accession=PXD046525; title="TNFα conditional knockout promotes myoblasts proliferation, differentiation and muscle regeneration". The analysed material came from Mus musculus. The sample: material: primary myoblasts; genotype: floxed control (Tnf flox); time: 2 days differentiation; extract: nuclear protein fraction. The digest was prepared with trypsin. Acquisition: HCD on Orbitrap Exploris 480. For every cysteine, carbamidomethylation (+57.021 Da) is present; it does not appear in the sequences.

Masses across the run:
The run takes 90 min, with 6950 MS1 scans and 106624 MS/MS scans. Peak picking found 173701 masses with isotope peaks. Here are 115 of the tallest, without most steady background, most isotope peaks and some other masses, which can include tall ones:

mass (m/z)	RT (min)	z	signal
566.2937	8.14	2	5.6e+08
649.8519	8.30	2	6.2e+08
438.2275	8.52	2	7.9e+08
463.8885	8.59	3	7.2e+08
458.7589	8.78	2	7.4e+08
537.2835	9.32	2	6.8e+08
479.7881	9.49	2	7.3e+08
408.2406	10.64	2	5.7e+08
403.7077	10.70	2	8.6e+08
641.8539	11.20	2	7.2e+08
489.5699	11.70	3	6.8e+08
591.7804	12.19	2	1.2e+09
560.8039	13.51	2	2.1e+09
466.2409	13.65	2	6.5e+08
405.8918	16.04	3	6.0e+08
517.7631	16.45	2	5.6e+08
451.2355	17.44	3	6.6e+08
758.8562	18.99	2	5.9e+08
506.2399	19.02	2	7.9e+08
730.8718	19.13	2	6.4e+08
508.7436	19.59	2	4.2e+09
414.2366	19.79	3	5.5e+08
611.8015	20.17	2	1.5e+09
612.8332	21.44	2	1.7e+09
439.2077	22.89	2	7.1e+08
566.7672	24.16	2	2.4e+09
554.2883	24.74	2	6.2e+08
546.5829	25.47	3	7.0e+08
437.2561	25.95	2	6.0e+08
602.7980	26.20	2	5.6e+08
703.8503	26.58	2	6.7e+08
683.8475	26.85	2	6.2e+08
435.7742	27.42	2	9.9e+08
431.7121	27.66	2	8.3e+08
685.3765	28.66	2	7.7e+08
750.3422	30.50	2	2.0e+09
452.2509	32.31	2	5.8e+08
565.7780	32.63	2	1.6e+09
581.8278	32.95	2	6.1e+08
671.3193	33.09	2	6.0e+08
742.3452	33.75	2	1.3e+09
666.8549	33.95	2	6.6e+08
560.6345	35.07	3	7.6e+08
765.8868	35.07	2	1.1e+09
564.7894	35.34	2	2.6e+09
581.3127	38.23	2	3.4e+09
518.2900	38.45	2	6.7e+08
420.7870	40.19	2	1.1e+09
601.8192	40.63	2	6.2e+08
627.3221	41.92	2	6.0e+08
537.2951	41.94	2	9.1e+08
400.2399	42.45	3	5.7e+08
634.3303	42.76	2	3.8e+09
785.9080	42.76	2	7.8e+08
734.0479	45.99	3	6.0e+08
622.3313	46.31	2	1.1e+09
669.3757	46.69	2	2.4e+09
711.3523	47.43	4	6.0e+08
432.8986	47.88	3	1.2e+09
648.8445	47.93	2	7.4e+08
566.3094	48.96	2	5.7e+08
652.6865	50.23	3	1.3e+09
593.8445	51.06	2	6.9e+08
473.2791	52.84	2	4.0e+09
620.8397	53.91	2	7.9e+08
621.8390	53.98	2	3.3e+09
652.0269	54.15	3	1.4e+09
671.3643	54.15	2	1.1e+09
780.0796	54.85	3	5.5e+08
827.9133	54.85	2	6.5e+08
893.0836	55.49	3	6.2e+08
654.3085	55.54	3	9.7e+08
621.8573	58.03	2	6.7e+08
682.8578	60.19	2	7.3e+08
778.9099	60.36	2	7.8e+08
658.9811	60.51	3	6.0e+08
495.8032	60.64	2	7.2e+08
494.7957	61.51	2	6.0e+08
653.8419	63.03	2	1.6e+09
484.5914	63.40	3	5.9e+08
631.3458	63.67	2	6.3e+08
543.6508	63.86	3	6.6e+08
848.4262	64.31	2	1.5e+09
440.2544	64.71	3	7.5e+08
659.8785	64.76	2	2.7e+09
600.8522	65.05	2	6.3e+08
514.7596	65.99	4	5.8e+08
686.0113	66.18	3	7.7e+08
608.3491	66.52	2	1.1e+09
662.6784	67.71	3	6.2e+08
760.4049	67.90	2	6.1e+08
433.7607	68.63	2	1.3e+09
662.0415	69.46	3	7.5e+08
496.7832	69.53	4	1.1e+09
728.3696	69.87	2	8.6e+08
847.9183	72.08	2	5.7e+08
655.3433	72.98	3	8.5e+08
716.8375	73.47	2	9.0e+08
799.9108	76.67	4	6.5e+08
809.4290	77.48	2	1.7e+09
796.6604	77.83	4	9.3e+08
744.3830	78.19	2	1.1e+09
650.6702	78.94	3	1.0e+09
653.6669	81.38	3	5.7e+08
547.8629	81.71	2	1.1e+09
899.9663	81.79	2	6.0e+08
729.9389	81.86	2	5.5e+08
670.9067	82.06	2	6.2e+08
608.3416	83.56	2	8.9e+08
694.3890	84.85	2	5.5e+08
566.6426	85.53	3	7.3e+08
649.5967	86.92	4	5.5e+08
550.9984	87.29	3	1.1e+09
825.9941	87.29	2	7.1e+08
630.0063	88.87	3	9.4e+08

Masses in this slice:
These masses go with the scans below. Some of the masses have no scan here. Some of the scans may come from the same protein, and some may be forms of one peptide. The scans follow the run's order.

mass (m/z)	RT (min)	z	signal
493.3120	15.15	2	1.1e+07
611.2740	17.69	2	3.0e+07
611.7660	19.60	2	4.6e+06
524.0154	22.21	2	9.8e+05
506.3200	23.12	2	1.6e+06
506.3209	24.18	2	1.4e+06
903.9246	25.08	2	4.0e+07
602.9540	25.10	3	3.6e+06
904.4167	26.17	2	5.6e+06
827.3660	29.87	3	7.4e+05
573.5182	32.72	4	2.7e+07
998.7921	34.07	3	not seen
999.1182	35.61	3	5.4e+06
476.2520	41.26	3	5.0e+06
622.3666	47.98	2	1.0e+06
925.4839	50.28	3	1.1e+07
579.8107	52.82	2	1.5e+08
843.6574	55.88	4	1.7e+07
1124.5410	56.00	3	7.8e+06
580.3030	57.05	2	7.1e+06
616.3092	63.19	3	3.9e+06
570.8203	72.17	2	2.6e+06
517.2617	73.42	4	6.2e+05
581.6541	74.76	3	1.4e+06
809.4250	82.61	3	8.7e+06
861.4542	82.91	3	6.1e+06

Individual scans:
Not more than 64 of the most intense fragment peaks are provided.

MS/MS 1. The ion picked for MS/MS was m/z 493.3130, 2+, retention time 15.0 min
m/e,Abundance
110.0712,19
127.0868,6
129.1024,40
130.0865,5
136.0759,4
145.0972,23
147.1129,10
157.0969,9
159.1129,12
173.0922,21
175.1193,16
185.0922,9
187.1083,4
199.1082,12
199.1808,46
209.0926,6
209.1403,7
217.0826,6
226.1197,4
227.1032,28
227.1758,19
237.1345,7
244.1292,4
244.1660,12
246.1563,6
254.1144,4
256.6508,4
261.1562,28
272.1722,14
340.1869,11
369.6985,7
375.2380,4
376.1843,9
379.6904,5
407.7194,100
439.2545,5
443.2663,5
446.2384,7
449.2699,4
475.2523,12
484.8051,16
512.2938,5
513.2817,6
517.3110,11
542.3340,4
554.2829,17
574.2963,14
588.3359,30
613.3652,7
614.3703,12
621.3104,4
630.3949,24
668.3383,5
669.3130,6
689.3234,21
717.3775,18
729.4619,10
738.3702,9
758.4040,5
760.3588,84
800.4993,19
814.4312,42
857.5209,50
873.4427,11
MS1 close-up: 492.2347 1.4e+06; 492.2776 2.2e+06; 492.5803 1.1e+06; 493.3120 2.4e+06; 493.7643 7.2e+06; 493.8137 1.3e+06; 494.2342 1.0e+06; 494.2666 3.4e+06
Proposed peptide: KGAVITQIR (confidence 99%)
Protein: Vigilin (Hdlbp, Q8VDJ3)
Peak labels:
857.5209 → y8
630.3949 → y5
800.4993 → y7
175.1193 → y1
517.3110 → y4
729.4619 → y6
613.3652 → y5-NH3
Probable second peptide in the scan: ATPEIVDNK, 2+, precursor 493.76. Ions: y1 147.1129, b2 173.0922, y2 261.1562, y3 376.1843, y4 475.2523, y5 588.3359, y6 717.3775, y7 814.4312

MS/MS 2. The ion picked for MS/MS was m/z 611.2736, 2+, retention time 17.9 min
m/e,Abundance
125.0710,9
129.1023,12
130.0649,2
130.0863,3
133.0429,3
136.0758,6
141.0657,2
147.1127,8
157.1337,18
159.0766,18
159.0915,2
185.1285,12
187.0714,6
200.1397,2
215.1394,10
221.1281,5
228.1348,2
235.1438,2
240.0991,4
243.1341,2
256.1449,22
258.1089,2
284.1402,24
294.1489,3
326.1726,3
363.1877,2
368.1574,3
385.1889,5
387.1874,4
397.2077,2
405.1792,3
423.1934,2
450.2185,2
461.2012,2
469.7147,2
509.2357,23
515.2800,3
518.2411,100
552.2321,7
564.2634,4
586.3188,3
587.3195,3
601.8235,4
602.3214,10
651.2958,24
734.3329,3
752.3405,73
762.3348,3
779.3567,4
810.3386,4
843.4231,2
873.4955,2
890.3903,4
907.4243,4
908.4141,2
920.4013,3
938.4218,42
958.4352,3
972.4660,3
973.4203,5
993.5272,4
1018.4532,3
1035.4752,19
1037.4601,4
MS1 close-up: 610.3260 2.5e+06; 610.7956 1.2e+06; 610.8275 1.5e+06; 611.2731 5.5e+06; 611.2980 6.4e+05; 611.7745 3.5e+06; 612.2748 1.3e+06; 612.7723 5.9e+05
Proposed peptide: DAPWTSNSSEK (confidence 99%)
Protein: Vigilin (Hdlbp, Q8VDJ3)
Peak labels:
518.2411 → y9++
752.3405 → y7
938.4218 → y8
651.2958 → y6
284.1402 → PW internal
509.2357 → y9-H2O++
256.1449 → PW-CO internal
1035.4752 → y9
159.0766 → a2
129.1023 → y1-H2O
147.1127 → y1
187.0714 → b2
385.1889 → PWT internal
564.2634 → y5
1018.4532 → y9-NH3
130.0863 → y1-NH3
368.1574 → y7-NH3++
734.3329 → y7-H2O
159.0915 → imm. W
363.1877 → y3
450.2185 → y4
469.7147 → y8++
461.2012 → y8-NH3++
Probable second peptide in the scan: ALEQQVEEM(ox)K, 2+, precursor 610.80. Ions: b2 185.1285, y2 294.1489, y3 423.1934, y4 552.2321, y6 779.3567, y7 907.4243

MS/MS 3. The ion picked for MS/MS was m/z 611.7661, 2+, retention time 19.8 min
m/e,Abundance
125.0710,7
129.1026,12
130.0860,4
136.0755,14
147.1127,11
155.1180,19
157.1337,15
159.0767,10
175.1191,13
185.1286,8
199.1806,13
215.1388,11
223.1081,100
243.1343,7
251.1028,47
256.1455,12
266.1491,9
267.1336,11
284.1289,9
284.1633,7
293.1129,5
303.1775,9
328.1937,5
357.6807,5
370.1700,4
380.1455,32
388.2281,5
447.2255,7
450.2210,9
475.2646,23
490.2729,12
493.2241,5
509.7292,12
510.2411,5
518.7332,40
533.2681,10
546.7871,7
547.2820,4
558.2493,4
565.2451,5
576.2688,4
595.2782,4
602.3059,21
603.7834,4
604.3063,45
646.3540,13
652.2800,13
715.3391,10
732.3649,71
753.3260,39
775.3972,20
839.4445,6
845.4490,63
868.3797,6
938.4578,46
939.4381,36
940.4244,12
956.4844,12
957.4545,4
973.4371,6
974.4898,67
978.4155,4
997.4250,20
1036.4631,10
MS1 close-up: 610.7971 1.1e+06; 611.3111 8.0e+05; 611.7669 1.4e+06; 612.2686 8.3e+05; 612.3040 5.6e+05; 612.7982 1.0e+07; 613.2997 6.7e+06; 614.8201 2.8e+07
Compared with scan 2, this peptide measures about 0.99 Da heavier. Recurring here: scan 2's y1 and y4. Moved by the same mass, divided by the ion's charge: scan 2's y5 to 565.2451, y6 to 652.2800, y7 to 753.3260, y9 to 1036.4631, y9++ to 518.7332.
Proposed peptide: DAPWTSN(deam)SSEK (confidence 90%)
Protein: Vigilin (Hdlbp, Q8VDJ3)
Peak labels:
518.7332 → y9++
753.3260 → y7
652.2800 → y6
509.7292 → y9-H2O++
129.1026 → y1-H2O
147.1127 → y1
1036.4631 → y9
159.0767 → a2
284.1289 → b3
450.2210 → y4
565.2451 → y5
130.0860 → y1-NH3

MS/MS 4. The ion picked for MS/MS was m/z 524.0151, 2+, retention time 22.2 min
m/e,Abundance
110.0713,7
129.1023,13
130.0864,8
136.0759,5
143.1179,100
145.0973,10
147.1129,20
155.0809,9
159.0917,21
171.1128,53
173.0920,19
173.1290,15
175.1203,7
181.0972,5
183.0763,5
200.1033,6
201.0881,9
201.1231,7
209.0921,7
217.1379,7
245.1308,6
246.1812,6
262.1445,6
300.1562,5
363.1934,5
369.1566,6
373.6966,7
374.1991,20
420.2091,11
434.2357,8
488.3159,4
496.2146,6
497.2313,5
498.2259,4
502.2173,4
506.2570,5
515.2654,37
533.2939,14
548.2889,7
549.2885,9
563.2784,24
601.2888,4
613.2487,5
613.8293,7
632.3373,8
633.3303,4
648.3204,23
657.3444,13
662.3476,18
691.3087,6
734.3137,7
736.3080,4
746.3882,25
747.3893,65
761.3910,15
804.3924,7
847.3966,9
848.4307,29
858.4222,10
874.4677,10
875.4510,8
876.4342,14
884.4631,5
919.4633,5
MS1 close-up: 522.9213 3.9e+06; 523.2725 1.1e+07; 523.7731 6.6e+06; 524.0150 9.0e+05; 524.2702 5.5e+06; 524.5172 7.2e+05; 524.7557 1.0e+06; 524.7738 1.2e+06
Proposed peptide: unknown

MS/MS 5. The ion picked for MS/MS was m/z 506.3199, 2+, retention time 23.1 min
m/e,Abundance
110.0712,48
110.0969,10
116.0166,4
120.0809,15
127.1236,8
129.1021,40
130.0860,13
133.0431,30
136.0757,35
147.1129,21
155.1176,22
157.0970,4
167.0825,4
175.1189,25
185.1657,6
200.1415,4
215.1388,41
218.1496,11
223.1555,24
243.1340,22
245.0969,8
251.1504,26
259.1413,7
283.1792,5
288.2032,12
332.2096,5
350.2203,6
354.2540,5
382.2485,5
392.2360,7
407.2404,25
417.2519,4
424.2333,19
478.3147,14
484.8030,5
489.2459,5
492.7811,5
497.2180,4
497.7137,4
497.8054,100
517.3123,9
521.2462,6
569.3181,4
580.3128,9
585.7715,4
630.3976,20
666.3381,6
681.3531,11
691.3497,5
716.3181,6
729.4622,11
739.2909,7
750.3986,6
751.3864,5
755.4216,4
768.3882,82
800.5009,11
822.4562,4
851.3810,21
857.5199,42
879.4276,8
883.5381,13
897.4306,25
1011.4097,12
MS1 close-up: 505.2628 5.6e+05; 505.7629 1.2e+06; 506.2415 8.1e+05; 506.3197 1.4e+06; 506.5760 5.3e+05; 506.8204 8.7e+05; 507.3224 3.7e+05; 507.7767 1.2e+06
Relative to scan 1, the neutral mass is about 26.01 Da heavier. Shared peaks include that scan's y1, y4, y5, y6, y7 and y8.
Proposed peptide: (+26)-KGAVITQIR (confidence 75%); or other (confidence 25%)
Protein: Vigilin (Hdlbp, Q8VDJ3), if the peptide is right
Peak labels:
497.8054 → prec-NH3++
857.5199 → y8
175.1189 → y1
155.1176 → b1
630.3976 → y5
288.2032 → y2
729.4622 → y6
800.5009 → y7
517.3123 → y4
127.1236 → a1
392.2360 → y7-NH3++
382.2485 → b4
283.1792 → b3

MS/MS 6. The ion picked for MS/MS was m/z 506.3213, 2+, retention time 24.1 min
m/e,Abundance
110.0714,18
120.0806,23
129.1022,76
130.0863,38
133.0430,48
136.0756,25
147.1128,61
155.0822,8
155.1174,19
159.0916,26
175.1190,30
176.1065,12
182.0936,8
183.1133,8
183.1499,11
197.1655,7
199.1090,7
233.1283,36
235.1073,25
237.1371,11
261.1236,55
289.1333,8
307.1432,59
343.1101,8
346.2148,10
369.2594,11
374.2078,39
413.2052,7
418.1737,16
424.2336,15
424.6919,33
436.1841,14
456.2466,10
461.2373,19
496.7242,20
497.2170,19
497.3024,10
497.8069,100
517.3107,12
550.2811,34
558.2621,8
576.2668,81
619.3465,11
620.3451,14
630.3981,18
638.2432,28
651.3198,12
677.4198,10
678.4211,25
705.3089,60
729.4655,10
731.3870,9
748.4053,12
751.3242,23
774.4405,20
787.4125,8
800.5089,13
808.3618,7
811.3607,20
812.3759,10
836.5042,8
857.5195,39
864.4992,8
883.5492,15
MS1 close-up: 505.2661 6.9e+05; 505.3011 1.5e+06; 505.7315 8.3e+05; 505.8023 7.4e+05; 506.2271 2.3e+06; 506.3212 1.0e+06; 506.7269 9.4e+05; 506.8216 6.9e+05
Compared with scan 1, the neutral mass is about 26.02 Da heavier. Recurring here: scan 1's y1, y4, y5, y6, y7 and y8.
Proposed peptide: (+26)-KGAVITQIR (confidence 55%); or other (confidence 45%)
Protein: Vigilin (Hdlbp, Q8VDJ3), if the peptide is right
Peak labels:
497.8069 → prec-NH3++
857.5195 → y8
175.1190 → y1
155.1174 → b1
630.3981 → y5
800.5089 → y7
517.3107 → y4
729.4655 → y6
183.1133 → b4-NH3++

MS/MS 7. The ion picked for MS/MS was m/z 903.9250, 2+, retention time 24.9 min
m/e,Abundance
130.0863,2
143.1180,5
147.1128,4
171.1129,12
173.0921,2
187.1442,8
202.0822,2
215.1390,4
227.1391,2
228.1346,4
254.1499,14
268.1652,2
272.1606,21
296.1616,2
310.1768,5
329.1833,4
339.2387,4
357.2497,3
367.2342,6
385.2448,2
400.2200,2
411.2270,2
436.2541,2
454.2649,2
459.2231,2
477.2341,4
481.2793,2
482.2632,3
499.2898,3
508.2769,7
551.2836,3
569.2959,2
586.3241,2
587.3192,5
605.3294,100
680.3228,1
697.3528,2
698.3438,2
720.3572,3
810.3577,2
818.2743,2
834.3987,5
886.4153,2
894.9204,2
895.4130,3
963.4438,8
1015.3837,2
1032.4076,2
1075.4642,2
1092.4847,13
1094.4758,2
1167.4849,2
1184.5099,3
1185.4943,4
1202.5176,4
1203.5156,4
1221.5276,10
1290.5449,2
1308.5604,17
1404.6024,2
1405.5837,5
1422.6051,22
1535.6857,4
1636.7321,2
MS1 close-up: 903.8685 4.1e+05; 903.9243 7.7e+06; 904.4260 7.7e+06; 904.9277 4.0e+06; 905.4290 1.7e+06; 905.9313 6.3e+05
Proposed peptide: VATLNSEEENDPPTYK (confidence 99%)
Protein: Vigilin (Hdlbp, Q8VDJ3)
Peak labels:
605.3294 → y5
1422.6051 → y12
272.1606 → b3
1308.5604 → y11
254.1499 → b3-H2O
1092.4847 → y9
171.1129 → b2
1221.5276 → y10
963.4438 → y8
187.1442 → TL-CO internal
508.2769 → y4
367.2342 → b4-H2O
1405.5837 → y12-NH3
310.1768 → y2
143.1180 → a2
587.3192 → y5-H2O
834.3987 → y7
215.1390 → TL internal
1203.5156 → y10-H2O
147.1128 → y1
1535.6857 → y13
228.1346 → LN internal
329.1833 → TLN internal
1202.5176 → b11
1185.4943 → b11-NH3
357.2497 → a4
499.2898 → b5
482.2632 → b5-NH3
1184.5099 → b11-H2O
720.3572 → y6
895.4130 → prec-NH3++
411.2270 → y3
173.0921 → AT internal
1404.6024 → y12-H2O
400.2200 → ATLN internal
810.3577 → y14-NH3++
894.9204 → prec-H2O++
1290.5449 → y11-H2O
296.1616 → PPT internal
385.2448 → b4
481.2793 → b5-H2O
1636.7321 → y14
130.0863 → y1-NH3
569.2959 → b6-NH3
586.3241 → b6
1075.4642 → y9-NH3
459.2231 → PPTY internal
202.0822 → NS internal
697.3528 → b7-H2O

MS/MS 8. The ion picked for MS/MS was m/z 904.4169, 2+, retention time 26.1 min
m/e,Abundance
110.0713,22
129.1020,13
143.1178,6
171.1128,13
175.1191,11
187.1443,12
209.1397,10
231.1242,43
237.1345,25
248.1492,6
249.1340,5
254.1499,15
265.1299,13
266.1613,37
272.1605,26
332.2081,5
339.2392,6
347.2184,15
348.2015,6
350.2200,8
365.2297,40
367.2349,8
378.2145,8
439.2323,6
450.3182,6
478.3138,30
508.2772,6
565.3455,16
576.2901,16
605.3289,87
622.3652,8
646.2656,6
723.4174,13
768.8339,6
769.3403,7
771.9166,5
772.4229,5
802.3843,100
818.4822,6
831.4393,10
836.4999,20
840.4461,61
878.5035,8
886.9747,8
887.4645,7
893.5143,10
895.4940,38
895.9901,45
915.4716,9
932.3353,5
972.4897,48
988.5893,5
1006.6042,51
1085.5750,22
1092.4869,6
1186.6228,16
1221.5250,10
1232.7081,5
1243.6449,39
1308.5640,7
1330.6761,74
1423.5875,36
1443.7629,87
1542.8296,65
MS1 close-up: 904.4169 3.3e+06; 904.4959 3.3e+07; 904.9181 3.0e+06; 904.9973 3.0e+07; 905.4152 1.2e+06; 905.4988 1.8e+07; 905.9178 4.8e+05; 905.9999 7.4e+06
Against scan 7, this peptide measures about 0.98 Da heavier. The peaks in common include that scan's b2, b3, y4, y5, y9, y10 and y11. Shifted by that mass: scan 7's y12 to 1423.5875.
Proposed peptide: VATLN(deam)SEEENDPPTYK (confidence 99%)
Protein: Vigilin (Hdlbp, Q8VDJ3)
Peak labels:
605.3289 → y5
1423.5875 → y12
272.1605 → b3
254.1499 → b3-H2O
129.1020 → y1-H2O
171.1128 → b2
1221.5250 → y10
367.2349 → b4-H2O
1308.5640 → y11
769.3403 → y13++ isotope
646.2656 → y11-NH3++
143.1178 → a2
768.8339 → y13++
508.2772 → y4
1092.4869 → y9

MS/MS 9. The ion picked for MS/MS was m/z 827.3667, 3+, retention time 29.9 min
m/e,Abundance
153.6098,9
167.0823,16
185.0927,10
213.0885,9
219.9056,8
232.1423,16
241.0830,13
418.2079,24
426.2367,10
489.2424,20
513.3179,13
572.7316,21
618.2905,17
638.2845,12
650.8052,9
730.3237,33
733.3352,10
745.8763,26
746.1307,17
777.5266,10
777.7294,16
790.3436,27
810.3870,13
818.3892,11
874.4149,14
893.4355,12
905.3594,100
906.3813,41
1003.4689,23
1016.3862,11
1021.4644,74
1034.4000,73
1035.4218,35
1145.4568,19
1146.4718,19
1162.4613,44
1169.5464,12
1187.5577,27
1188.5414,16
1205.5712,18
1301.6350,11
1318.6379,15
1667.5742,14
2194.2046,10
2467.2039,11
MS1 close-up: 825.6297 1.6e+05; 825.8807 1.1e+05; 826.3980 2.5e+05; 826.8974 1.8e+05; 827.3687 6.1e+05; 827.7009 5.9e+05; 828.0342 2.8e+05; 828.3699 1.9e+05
Proposed peptide: EENPVHSVEPSIQEN(deam)GDEAGEGR (confidence 90%)
Protein: Vigilin (Hdlbp, Q8VDJ3)
Peak labels:
905.3594 → y9
1021.4644 → b9
1034.4000 → y10
1162.4613 → y11
730.3237 → y14++
1187.5577 → b11-H2O
790.3436 → y8
418.2079 → y4
1003.4689 → b9-H2O
572.7316 → y11-H2O++
489.2424 → y5
1145.4568 → y11-NH3
1205.5712 → b11
618.2905 → y6
232.1423 → y2
1188.5414 → b11-NH3
167.0823 → PS-H2O internal
1318.6379 → b12
874.4149 → b8-H2O
241.0830 → b2-H2O
638.2845 → y12++
1301.6350 → b12-NH3
1016.3862 → y10-H2O
426.2367 → PSIQ internal
185.0927 → PS internal
650.8052 → b12-H2O++

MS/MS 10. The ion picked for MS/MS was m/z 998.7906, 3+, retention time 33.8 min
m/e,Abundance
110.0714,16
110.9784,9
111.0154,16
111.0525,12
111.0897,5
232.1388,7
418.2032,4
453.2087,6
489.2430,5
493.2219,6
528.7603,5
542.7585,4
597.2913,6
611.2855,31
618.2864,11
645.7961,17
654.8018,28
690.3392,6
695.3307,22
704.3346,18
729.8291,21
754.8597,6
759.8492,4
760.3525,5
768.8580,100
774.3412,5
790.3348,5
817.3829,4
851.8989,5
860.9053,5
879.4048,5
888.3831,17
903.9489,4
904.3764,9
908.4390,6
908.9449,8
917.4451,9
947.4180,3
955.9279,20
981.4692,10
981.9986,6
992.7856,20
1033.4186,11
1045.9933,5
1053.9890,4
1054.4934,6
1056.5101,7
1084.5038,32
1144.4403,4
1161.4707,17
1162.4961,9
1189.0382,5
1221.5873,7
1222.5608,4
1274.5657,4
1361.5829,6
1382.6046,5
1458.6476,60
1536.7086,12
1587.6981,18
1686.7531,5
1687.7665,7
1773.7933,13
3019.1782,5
Compared with scan 9, the neutral mass is about 514.27 Da heavier. Recurring here: scan 9's y2, y4, y5, y6 and y8.
Proposed peptide: FPDREENPVHSVEPSIQENGDEAGEGR (confidence 99%)
Protein: Vigilin (Hdlbp, Q8VDJ3)
Peak labels:
768.8580 → b13++
1458.6476 → y14
1084.5038 → b9
611.2855 → b10++
654.8018 → b11++
695.3307 → b12-H2O++
729.8291 → y14++
955.9279 → y18++
992.7856 → prec-H2O+++
1587.6981 → y15
704.3346 → b12++
888.3831 → b7
1161.4707 → y11
645.7961 → b11-H2O++
110.0714 → imm. H
1773.7933 → y17
1536.7086 → b13
1033.4186 → y10
618.2864 → y6
981.4692 → b17++
904.3764 → y9
917.4451 → b16++
908.9449 → b16-H2O++ isotope
232.1388 → y2
1056.5101 → a9
1687.7665 → y16 isotope
493.2219 → b8++
908.4390 → b16-H2O++
453.2087 → HSVE internal
1054.4934 → y20++ isotope
1361.5829 → y13
1189.0382 → b21++
790.3348 → y8
1686.7531 → y16
1045.9933 → b18++
851.8989 → b15-H2O++
774.3412 → b6
860.9053 → b15++
760.3525 → b13-NH3++
489.2430 → y5
542.7585 → b9++
817.3829 → b14++
1274.5657 → y12
1144.4403 → y11-NH3
418.2032 → y4
1053.9890 → y20++
759.8492 → b13-H2O++
947.4180 → y18-NH3++

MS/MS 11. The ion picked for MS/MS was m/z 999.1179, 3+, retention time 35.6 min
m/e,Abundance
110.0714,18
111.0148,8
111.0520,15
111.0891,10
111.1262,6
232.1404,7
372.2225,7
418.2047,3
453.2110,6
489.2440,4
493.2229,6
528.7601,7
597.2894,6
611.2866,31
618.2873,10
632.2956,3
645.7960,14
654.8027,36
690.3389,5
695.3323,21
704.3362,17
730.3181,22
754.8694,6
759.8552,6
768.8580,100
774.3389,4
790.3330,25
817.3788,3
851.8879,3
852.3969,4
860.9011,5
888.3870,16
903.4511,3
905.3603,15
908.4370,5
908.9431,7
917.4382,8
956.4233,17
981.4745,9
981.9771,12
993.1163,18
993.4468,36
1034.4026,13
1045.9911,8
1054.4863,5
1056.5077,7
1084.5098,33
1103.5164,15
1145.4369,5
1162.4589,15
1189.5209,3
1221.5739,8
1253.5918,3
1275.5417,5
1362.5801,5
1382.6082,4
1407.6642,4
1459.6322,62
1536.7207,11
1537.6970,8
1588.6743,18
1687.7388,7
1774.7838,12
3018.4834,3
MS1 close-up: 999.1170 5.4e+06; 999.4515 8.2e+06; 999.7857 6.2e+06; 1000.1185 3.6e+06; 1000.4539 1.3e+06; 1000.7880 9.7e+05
Relative to scan 10, the neutral mass is about 0.98 Da heavier. Shared peaks include that scan's b16++, b17++, b18++, y2, y4, y5, y6 and y8. Moved by the same mass, divided by the ion's charge: scan 10's b21++ to 1189.5209, y9 to 905.3603, y10 to 1034.4026, y11 to 1162.4589, y12 to 1275.5417.
Proposed peptide: FPDREENPVHSVEPSIQEN(deam)GDEAGEGR (confidence 99%)
Protein: Vigilin (Hdlbp, Q8VDJ3)
Peak labels:
768.8580 → b13++
1459.6322 → y14
654.8027 → b11++
993.4468 → prec-NH3+++
1084.5098 → b9
611.2866 → b10++
790.3330 → y8
730.3181 → y14++
695.3323 → b12-H2O++
110.0714 → imm. H
1588.6743 → y15
993.1163 → prec-H2O+++
704.3362 → b12++
956.4233 → y18++
888.3870 → b7
905.3603 → y9
1103.5164 → b19++
1162.4589 → y11
645.7960 → b11-H2O++
1034.4026 → y10
1774.7838 → y17
981.9771 → b17++ isotope
1536.7207 → b13
618.2873 → y6
981.4745 → b17++
1221.5739 → b10
1045.9911 → b18++
917.4382 → b16++
1687.7388 → y16
232.1404 → y2
908.9431 → b16-NH3++
1056.5077 → a9
759.8552 → b13-H2O++
453.2110 → HSVE internal
493.2229 → b8++
908.4370 → b16-H2O++
1362.5801 → y13
1054.4863 → y20++
860.9011 → b15++
1275.5417 → y12
1145.4369 → y11-NH3
852.3969 → b15-NH3++
1407.6642 → b12
489.2440 → y5
774.3389 → b6
1382.6082 → b25++
418.2047 → y4
851.8879 → b15-H2O++
1189.5209 → b21++
817.3788 → b14++

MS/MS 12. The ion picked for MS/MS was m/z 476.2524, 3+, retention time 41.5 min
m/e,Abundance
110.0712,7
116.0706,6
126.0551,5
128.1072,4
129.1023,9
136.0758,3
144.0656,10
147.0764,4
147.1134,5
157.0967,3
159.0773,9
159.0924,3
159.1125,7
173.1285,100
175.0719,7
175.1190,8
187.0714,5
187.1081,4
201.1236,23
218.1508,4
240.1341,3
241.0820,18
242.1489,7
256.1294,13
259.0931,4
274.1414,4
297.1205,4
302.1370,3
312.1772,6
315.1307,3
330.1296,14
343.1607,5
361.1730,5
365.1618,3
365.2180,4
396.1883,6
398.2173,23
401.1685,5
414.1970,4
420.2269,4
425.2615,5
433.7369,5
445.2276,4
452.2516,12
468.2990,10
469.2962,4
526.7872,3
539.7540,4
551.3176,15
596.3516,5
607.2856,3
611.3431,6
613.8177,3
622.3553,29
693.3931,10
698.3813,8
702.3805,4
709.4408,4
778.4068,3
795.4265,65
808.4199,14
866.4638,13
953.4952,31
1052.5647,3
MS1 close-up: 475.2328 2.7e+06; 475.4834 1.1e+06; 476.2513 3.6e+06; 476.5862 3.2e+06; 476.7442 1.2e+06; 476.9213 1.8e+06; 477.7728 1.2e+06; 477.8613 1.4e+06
Proposed peptide: TVSSVSAPSWLHR (confidence 99%)
Protein: Vigilin (Hdlbp, Q8VDJ3)
Peak labels:
173.1285 → a2
795.4265 → y6
953.4952 → y8
201.1236 → b2
398.2173 → y6++
256.1294 → SAP internal
866.4638 → y7
159.0773 → SA internal
175.1190 → y1
110.0712 → imm. H
175.0719 → SS internal
159.1125 → VS-CO internal
611.3431 → y4
312.1772 → y2
425.2615 → y3
343.1607 → SAPS internal
433.7369 → y7++
361.1730 → SSVS internal
187.1081 → VS internal
147.0764 → SS-CO internal
274.1414 → VSS internal
613.8177 → y11++
526.7872 → y9++
1052.5647 → y9
159.0924 → imm. W
778.4068 → y6-NH3

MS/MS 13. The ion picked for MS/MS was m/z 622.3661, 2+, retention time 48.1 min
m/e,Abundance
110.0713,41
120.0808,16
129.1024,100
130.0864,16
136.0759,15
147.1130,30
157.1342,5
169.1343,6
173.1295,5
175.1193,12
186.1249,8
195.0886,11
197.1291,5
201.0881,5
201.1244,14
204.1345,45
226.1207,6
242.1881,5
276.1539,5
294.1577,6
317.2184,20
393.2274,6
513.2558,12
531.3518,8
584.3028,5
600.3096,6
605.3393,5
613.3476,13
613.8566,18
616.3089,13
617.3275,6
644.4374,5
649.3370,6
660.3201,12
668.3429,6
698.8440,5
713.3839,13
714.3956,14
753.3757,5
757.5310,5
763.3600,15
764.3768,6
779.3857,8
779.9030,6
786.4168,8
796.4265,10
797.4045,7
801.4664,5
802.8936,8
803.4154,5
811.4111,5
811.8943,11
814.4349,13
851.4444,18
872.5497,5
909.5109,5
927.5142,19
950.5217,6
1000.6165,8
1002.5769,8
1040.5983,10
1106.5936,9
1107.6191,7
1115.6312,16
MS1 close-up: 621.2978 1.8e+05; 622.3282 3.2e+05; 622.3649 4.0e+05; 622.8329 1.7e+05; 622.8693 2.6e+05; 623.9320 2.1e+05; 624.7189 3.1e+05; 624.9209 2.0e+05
Proposed peptide: KDQDLITIIGK (confidence 99%)
Protein: Vigilin (Hdlbp, Q8VDJ3)
Peak labels:
129.1024 → y1-H2O
204.1345 → y2
147.1130 → y1
317.2184 → y3
927.5142 → b8
613.8566 → prec-NH3++
130.0864 → y1-NH3
1115.6312 → y10
814.4349 → b7
713.3839 → b6
1040.5983 → b9
796.4265 → b7-H2O
186.1249 → y2-H2O
531.3518 → y5
1000.6165 → y9
797.4045 → b7-NH3
226.1207 → b2-H2O
600.3096 → b5
909.5109 → b8-H2O
757.5310 → y7
644.4374 → y6
872.5497 → y8

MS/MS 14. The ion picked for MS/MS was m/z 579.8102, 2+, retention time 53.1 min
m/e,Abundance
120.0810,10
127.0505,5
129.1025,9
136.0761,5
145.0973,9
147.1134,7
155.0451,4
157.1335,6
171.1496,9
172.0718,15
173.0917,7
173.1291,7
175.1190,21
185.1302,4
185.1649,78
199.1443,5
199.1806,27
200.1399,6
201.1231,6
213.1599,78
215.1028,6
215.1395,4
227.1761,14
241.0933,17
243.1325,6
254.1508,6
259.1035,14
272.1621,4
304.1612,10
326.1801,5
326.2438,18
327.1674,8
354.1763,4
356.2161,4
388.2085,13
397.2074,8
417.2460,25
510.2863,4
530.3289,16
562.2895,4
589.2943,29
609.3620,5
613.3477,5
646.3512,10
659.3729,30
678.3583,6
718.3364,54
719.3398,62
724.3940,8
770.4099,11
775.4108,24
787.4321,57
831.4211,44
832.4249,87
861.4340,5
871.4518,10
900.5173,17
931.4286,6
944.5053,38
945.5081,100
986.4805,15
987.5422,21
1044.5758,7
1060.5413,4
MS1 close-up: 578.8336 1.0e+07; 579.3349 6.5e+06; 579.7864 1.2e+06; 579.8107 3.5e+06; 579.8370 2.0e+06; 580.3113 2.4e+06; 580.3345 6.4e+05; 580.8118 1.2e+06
Proposed peptide: GNSLQEILER (confidence 99%)
Protein: Vigilin (Hdlbp, Q8VDJ3)
Peak labels:
787.4321 → y6
659.3729 → y5
417.2460 → y3
175.1190 → y1
987.5422 → y8
900.5173 → y7
241.0933 → b3-H2O
530.3289 → y4
172.0718 → b2
259.1035 → b3
770.4099 → y6-NH3
304.1612 → y2
155.0451 → b2-NH3
354.1763 → b4-H2O
356.2161 → EIL internal

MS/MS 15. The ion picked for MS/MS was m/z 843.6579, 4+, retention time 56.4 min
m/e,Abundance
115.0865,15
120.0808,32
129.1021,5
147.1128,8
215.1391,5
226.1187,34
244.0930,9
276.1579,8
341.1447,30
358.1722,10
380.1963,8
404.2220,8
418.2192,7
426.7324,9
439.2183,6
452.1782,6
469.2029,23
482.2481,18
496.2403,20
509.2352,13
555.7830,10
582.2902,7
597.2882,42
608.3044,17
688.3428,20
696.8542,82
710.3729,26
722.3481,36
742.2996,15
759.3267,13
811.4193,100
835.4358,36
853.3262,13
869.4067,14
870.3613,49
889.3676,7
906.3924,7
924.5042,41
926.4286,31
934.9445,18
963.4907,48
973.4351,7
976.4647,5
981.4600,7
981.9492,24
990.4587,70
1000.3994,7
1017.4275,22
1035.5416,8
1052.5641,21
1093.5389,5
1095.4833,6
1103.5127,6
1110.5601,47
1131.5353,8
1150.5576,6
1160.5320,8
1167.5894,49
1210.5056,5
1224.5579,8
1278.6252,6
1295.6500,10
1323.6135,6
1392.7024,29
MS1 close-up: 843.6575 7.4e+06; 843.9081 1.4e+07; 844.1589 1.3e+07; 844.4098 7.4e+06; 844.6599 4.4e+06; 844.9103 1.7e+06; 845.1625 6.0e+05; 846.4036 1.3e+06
Proposed peptide: LEHEVNIQFPDKDDGNQPQDQITITGYEK (confidence 99%)
Protein: Vigilin (Hdlbp, Q8VDJ3)
Peak labels:
811.4193 → y7
696.8542 → y12++
990.4587 → b17++
1167.5894 → y10
963.4907 → b8
1110.5601 → b9
597.2882 → y5
924.5042 → y8
835.4358 → b7
722.3481 → b6
226.1187 → QP internal
120.0808 → imm. F
926.4286 → b16++
341.1447 → PQD internal
1392.7024 → y12
710.3729 → y6
981.9492 → b17-NH3++
469.2029 → QPQD internal
1052.5641 → y9
496.2403 → y4
688.3428 → y12-NH3++
482.2481 → b8++
608.3044 → b5
869.4067 → b15++
509.2352 → b4
555.7830 → b9++
1295.6500 → y11
244.0930 → QD internal
147.1128 → y1
380.1963 → b3
1224.5579 → b21++
1131.5353 → y20++
1035.5416 → y9-NH3
276.1579 → y2
1160.5320 → b20++
582.2902 → PQDQI internal
981.4600 → b17-H2O++
418.2192 → b7++
1278.6252 → y11-NH3
1150.5576 → y10-NH3
439.2183 → y3
215.1391 → a2
129.1021 → y1-H2O
1093.5389 → b9-NH3

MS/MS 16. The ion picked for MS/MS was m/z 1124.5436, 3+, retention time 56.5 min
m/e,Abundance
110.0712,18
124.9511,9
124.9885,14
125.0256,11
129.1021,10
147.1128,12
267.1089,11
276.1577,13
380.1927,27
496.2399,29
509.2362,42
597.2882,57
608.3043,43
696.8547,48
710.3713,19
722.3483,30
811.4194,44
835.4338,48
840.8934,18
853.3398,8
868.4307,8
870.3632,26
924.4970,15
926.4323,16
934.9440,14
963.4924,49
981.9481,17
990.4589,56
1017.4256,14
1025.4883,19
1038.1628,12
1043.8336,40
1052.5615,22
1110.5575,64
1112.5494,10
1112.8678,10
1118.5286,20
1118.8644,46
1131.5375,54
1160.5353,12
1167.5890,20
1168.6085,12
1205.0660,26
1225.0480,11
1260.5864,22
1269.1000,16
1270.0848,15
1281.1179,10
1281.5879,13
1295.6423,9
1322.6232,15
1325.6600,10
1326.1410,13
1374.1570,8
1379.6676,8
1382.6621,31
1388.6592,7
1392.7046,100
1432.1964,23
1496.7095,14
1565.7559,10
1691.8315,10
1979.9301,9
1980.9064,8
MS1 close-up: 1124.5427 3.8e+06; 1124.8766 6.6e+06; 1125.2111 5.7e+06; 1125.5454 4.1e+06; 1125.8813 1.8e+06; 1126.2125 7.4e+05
The same neutral mass as scan 15, at another charge and at about the same time. Recurring here: that scan's y7, y8, y9, y10, y11, y12, y12++ and y20++.
Proposed peptide: LEHEVNIQFPDKDDGNQPQDQITITGYEK (confidence 99%)
Protein: Vigilin (Hdlbp, Q8VDJ3)
Peak labels:
1392.7046 → y12
1110.5575 → b9
597.2882 → y5
990.4589 → b17++
1131.5375 → y20++
963.4924 → b8
696.8547 → y12++
835.4338 → b7
1118.8644 → prec-NH3+++
811.4194 → y7
608.3043 → b5
509.2362 → b4
1043.8336 → y27+++
1382.6621 → y24++
722.3483 → b6
496.2399 → y4
380.1927 → b3
1205.0660 → y21++
1432.1964 → y25++
1260.5864 → y22-NH3++
1052.5615 → y9
1167.5890 → y10
1118.5286 → prec-H2O+++
1025.4883 → y18++
710.3713 → y6
110.0712 → imm. H
840.8934 → b14++
981.9481 → b17-NH3++
926.4323 → b16++
1269.1000 → y22++
924.4970 → y8
1322.6232 → b11
1496.7095 → y26++
276.1577 → y2
147.1128 → y1
1160.5353 → b20++
267.1089 → EH internal
1281.1179 → b22++
1565.7559 → b13
129.1021 → y1-H2O
1691.8315 → y15
1979.9301 → b17
1295.6423 → y11
1374.1570 → y24-NH3++
1379.6676 → b24-NH3++

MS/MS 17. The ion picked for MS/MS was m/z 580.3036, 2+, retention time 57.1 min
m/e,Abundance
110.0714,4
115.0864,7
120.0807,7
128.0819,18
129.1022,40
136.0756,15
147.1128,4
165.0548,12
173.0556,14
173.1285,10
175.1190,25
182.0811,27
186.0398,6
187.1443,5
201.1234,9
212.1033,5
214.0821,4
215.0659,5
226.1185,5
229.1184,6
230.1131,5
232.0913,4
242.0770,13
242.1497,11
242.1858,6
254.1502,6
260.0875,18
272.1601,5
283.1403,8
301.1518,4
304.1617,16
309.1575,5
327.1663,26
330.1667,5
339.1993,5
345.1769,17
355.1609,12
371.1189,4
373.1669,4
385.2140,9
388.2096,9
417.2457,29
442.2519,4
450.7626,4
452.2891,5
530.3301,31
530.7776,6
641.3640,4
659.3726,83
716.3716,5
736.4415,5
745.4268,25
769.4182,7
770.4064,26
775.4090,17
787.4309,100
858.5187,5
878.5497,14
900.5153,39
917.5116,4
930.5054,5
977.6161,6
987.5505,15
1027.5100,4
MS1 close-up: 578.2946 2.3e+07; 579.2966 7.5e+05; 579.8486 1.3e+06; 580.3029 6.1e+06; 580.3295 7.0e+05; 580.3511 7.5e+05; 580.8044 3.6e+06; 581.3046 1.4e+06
Compared with scan 14, this peptide measures about 0.99 Da heavier. Recurring here: scan 14's y1, y2, y3, y4, y5, y6, y7 and y8. Moved by the same mass: scan 14's b2 to 173.0556, b3 to 260.0875.
Proposed peptide: GN(deam)SLQEILER (confidence 98%)
Protein: Vigilin (Hdlbp, Q8VDJ3)
Peak labels:
787.4309 → y6
659.3726 → y5
900.5153 → y7
530.3301 → y4
417.2457 → y3
770.4064 → y6-NH3
175.1190 → y1
260.0875 → b3
304.1617 → y2
987.5505 → y8
173.0556 → b2
242.0770 → b3-H2O
355.1609 → b4-H2O
242.1497 → LQ internal
173.1285 → SL-CO internal
385.2140 → y6-H2O++
201.1234 → SL internal
769.4182 → y6-H2O
641.3640 → y5-H2O
442.2519 → y7-NH3++
450.7626 → y7++
232.0913 → a3

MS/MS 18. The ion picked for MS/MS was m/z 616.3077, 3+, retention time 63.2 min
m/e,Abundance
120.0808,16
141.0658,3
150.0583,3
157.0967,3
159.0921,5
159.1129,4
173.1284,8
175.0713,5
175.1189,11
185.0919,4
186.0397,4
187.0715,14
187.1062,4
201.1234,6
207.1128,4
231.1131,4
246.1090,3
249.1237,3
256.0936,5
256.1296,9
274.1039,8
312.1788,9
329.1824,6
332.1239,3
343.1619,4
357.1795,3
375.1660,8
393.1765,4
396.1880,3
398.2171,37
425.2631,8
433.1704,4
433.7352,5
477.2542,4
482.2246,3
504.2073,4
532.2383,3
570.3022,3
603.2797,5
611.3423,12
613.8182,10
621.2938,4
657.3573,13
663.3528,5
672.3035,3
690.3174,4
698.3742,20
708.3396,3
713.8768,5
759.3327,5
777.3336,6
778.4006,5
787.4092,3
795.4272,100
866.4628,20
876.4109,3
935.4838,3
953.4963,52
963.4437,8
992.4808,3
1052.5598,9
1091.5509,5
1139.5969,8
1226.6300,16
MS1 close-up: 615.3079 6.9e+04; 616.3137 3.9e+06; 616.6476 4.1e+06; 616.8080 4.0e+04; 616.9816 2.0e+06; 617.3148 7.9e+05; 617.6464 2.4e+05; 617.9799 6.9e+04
Relative to scan 12, this peptide measures about 420.17 Da heavier. Recurring here: that scan's y4, y6, y6++, y7, y7++, y8, y9 and y11++. Moved by the same mass: that scan's b2 to 621.2938 (b6 here).
Proposed peptide: AN(deam)SFTVSSVSAPSWLHR (confidence 98%)
Protein: Vigilin (Hdlbp, Q8VDJ3)
Peak labels:
795.4272 → y6
953.4963 → y8
398.2171 → y6++
866.4628 → y7
698.3742 → y5
1226.6300 → y11
120.0808 → imm. F
187.0715 → b2
611.3423 → y4
175.1189 → y1
613.8182 → y11++
1052.5598 → y9
256.1296 → SAP internal
312.1788 → y2
425.2631 → y3
173.1284 → TV-CO internal
1139.5969 → y10
274.1039 → b3
963.4437 → b10-H2O
201.1234 → TV internal
713.8768 → y13++
603.2797 → b6-H2O
663.3528 → y12++
256.0936 → b3-H2O
159.0921 → imm. W
433.7352 → y7++
778.4006 → y6-NH3
175.0713 → SS internal
621.2938 → b6
504.2073 → b5-H2O
187.1062 → VS internal
159.1129 → VS-CO internal
477.2542 → y8++
343.1619 → SAPS internal
185.0919 → PS internal
231.1131 → FT-H2O internal
876.4109 → b9-H2O
787.4092 → y14++
157.0967 → PS-CO internal
249.1237 → FT internal
570.3022 → y10++
246.1090 → a3
935.4838 → y8-H2O

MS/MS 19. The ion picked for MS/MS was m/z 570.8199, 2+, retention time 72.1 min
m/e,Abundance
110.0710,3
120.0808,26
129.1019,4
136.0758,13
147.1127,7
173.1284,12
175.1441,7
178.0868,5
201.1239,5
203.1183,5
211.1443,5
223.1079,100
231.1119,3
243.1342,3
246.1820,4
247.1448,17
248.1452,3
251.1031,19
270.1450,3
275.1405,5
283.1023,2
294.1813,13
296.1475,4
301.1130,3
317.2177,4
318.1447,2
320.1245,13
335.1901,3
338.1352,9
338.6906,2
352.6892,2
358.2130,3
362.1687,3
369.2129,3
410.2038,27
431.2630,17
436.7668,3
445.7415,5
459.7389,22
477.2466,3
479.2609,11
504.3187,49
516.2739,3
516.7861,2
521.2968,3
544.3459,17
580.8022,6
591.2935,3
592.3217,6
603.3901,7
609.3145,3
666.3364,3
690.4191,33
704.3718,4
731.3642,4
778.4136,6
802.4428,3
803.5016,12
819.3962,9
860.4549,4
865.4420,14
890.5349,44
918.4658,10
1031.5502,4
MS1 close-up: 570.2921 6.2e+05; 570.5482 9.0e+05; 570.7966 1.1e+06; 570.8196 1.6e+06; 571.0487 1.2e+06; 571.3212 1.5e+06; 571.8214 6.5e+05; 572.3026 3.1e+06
Proposed peptide: SYSISVPIFK (confidence 99%)
Protein: Vigilin (Hdlbp, Q8VDJ3)
Peak labels:
223.1079 → a2
504.3187 → y4
890.5349 → y8
690.4191 → y6
120.0808 → imm. F
251.1031 → b2
294.1813 → y2
320.1245 → b3-H2O
136.0758 → imm. Y
173.1284 → SI-CO internal
803.5016 → y7
338.1352 → b3
603.3901 → y5
147.1127 → y1
211.1443 → PI internal
201.1239 → SI internal
129.1019 → y1-H2O
358.2130 → PIF internal
436.7668 → y8-H2O++

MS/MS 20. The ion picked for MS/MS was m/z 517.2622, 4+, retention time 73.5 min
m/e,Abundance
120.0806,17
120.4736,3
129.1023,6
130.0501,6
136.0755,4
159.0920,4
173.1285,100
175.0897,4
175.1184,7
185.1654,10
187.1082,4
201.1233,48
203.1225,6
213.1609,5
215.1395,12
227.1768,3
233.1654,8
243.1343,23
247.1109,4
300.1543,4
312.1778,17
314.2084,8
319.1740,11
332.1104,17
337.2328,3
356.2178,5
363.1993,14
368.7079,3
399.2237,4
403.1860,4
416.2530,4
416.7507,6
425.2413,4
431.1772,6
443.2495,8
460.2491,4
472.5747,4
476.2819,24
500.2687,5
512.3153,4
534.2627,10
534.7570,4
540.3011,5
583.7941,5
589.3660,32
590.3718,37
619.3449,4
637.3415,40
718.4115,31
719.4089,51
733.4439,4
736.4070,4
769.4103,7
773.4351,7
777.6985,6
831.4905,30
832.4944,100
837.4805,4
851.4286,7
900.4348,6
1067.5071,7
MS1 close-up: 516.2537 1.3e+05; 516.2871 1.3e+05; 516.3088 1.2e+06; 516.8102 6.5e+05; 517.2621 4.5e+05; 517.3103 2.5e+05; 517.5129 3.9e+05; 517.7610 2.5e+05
Proposed peptide: IVGELEQMVSEDVPLDHR (confidence 99%)
Protein: Vigilin (Hdlbp, Q8VDJ3)
Peak labels:
637.3415 → y5
718.4115 → y6-H2O
332.1104 → SED internal
312.1778 → y2
319.1740 → y5++
185.1654 → a2
534.2627 → y9++
1067.5071 → y9
175.1184 → y1
851.4286 → y7
769.4103 → b7
431.1772 → VSED internal
900.4348 → b8
583.7941 → y10++
213.1609 → b2
736.4070 → y6
512.3153 → b5
300.1543 → GEL internal
399.2237 → b4
425.2413 → DVPL internal
368.7079 → y6++

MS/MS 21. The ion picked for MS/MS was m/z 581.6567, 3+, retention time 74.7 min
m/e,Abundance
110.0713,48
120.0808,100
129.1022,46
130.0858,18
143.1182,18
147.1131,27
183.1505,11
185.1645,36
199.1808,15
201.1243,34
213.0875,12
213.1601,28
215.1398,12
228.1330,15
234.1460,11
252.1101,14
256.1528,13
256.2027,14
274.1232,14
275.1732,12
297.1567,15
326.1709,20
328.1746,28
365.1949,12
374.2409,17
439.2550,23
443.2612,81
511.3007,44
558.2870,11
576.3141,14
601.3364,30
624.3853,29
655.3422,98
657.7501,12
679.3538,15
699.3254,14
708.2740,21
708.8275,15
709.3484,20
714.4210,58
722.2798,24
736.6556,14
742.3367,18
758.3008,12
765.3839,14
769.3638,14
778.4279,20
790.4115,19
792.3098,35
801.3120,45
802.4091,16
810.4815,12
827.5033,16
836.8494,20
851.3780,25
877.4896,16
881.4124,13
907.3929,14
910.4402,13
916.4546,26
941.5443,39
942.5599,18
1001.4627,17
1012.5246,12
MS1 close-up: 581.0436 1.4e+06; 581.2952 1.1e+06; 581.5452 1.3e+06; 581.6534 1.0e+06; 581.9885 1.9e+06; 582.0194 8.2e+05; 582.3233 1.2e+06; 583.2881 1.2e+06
Proposed peptide: KFPEVIINFPDPAQK (confidence 99%)
Protein: Vigilin (Hdlbp, Q8VDJ3)
Peak labels:
120.0808 → imm. F
655.3422 → y6
443.2612 → y4
714.4210 → b6
129.1022 → y1-H2O
941.5443 → b8
601.3364 → b5
328.1746 → y6++
147.1131 → y1
916.4546 → y8
439.2550 → PEVI internal
326.1709 → PEV internal
790.4115 → b14-NH3++
130.0858 → y1-NH3
802.4091 → y7
827.5033 → b7
297.1567 → PAQ internal
810.4815 → b7-NH3
275.1732 → y2
558.2870 → y5

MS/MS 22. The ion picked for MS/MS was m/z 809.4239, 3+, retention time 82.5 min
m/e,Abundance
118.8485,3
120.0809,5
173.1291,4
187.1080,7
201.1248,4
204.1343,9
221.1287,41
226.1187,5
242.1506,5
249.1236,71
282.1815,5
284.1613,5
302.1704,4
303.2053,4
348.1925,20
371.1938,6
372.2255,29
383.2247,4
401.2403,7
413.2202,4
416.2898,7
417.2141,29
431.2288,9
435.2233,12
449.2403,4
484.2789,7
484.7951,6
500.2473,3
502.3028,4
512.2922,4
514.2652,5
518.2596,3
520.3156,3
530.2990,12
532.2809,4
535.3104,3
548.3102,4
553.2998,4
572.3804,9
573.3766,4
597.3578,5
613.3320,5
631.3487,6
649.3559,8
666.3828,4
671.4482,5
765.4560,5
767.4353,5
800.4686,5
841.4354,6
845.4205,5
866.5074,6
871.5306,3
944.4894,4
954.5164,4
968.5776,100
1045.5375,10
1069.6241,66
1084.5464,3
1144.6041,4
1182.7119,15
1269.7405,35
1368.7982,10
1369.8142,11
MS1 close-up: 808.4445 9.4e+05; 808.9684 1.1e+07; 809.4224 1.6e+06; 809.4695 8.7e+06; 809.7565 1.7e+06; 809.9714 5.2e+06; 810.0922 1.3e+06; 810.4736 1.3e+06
Proposed peptide: IQEIIEDLEAQVTVECAIPQK (confidence 90%)
Protein: Vigilin (Hdlbp, Q8VDJ3)
Peak labels:
372.2255 → y3
1045.5375 → y9
484.2789 → b4
841.4354 → b7
371.1938 → b3
514.2652 → y9-H2O++
242.1506 → b2
845.4205 → y7
597.3578 → b5
1144.6041 → y10
944.4894 → y8
954.5164 → b8
1084.5464 → y19-NH3++

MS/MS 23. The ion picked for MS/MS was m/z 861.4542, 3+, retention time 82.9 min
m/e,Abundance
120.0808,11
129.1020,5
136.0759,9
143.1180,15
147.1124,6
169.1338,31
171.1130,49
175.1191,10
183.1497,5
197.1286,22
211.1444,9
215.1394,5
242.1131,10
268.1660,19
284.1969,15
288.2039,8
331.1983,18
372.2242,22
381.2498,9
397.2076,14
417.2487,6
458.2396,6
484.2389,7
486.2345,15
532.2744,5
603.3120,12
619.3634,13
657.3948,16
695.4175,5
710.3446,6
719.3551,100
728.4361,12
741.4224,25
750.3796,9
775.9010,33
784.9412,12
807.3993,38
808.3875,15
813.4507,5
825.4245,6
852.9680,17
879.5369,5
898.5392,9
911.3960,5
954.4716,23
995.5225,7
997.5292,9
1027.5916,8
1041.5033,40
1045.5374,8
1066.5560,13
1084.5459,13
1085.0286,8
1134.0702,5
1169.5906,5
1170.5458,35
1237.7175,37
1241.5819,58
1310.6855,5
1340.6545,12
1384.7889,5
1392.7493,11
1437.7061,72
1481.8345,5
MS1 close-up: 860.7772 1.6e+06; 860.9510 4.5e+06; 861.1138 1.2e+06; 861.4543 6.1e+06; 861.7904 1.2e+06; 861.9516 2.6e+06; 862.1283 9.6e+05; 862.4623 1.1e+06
Compared with scan 22, this peptide measures about 156.09 Da heavier. Shared peaks include that scan's y3 and y9. Moved by the same mass: that scan's b7 to 997.5292 (b8 here).
Proposed peptide: RIQEIIEDLEAQVTVECAIPQK (confidence 60%); or other (confidence 40%)
Protein: Vigilin (Hdlbp, Q8VDJ3), if the peptide is right
Peak labels:
372.2242 → y3
1084.5459 → y19-NH3++
997.5292 → b8
1045.5374 → y9
147.1124 → y1
1310.6855 → b11
129.1020 → y1-H2O

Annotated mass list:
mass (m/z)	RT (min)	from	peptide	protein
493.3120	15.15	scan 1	KGAVITQIR	Hdlbp
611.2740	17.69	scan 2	DAPWTSNSSEK	Hdlbp
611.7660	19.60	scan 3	DAPWTSN(deam)SSEK	Hdlbp
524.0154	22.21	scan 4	not assigned	-
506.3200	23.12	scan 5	(+26)-KGAVITQIR (uncertain)	Hdlbp, if the peptide is right
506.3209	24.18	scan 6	(+26)-KGAVITQIR (uncertain)	Hdlbp, if the peptide is right
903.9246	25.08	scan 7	VATLNSEEENDPPTYK	Hdlbp
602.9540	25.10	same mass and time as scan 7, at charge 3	VATLNSEEENDPPTYK	Hdlbp
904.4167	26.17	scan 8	VATLN(deam)SEEENDPPTYK	Hdlbp
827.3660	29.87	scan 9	EENPVHSVEPSIQEN(deam)GDEAGEGR	Hdlbp
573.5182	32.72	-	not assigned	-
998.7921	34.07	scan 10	FPDREENPVHSVEPSIQENGDEAGEGR	Hdlbp
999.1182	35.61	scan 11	FPDREENPVHSVEPSIQEN(deam)GDEAGEGR	Hdlbp
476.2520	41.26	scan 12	TVSSVSAPSWLHR	Hdlbp
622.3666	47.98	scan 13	KDQDLITIIGK	Hdlbp
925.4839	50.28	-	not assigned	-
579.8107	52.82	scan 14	GNSLQEILER	Hdlbp
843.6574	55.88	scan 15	LEHEVNIQFPDKDDGNQPQDQITITGYEK	Hdlbp
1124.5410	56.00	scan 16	LEHEVNIQFPDKDDGNQPQDQITITGYEK	Hdlbp
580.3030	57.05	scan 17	GN(deam)SLQEILER	Hdlbp
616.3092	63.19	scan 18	AN(deam)SFTVSSVSAPSWLHR	Hdlbp
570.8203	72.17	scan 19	SYSISVPIFK	Hdlbp
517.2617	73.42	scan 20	IVGELEQMVSEDVPLDHR	Hdlbp
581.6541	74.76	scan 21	KFPEVIINFPDPAQK	Hdlbp
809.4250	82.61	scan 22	IQEIIEDLEAQVTVECAIPQK	Hdlbp
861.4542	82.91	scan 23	RIQEIIEDLEAQVTVECAIPQK (uncertain)	Hdlbp, if the peptide is right

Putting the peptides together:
- Scans 1, 2, 3, 7, 8, 9, 10, 11, 12, 13, 14, 15, 16, 17, 18, 19, 20, 21 and 22: 14 peptides of Vigilin (Hdlbp, Q8VDJ3). These scans cover residues 26-41, 315-324, 361-377, 536-550, 581-590, 769-779, 863-883, 909-935, 1071-1108, 1120-1137 and 1230-1240 of its 1268 residues. Scans 5, 6 and 23 may belong here too.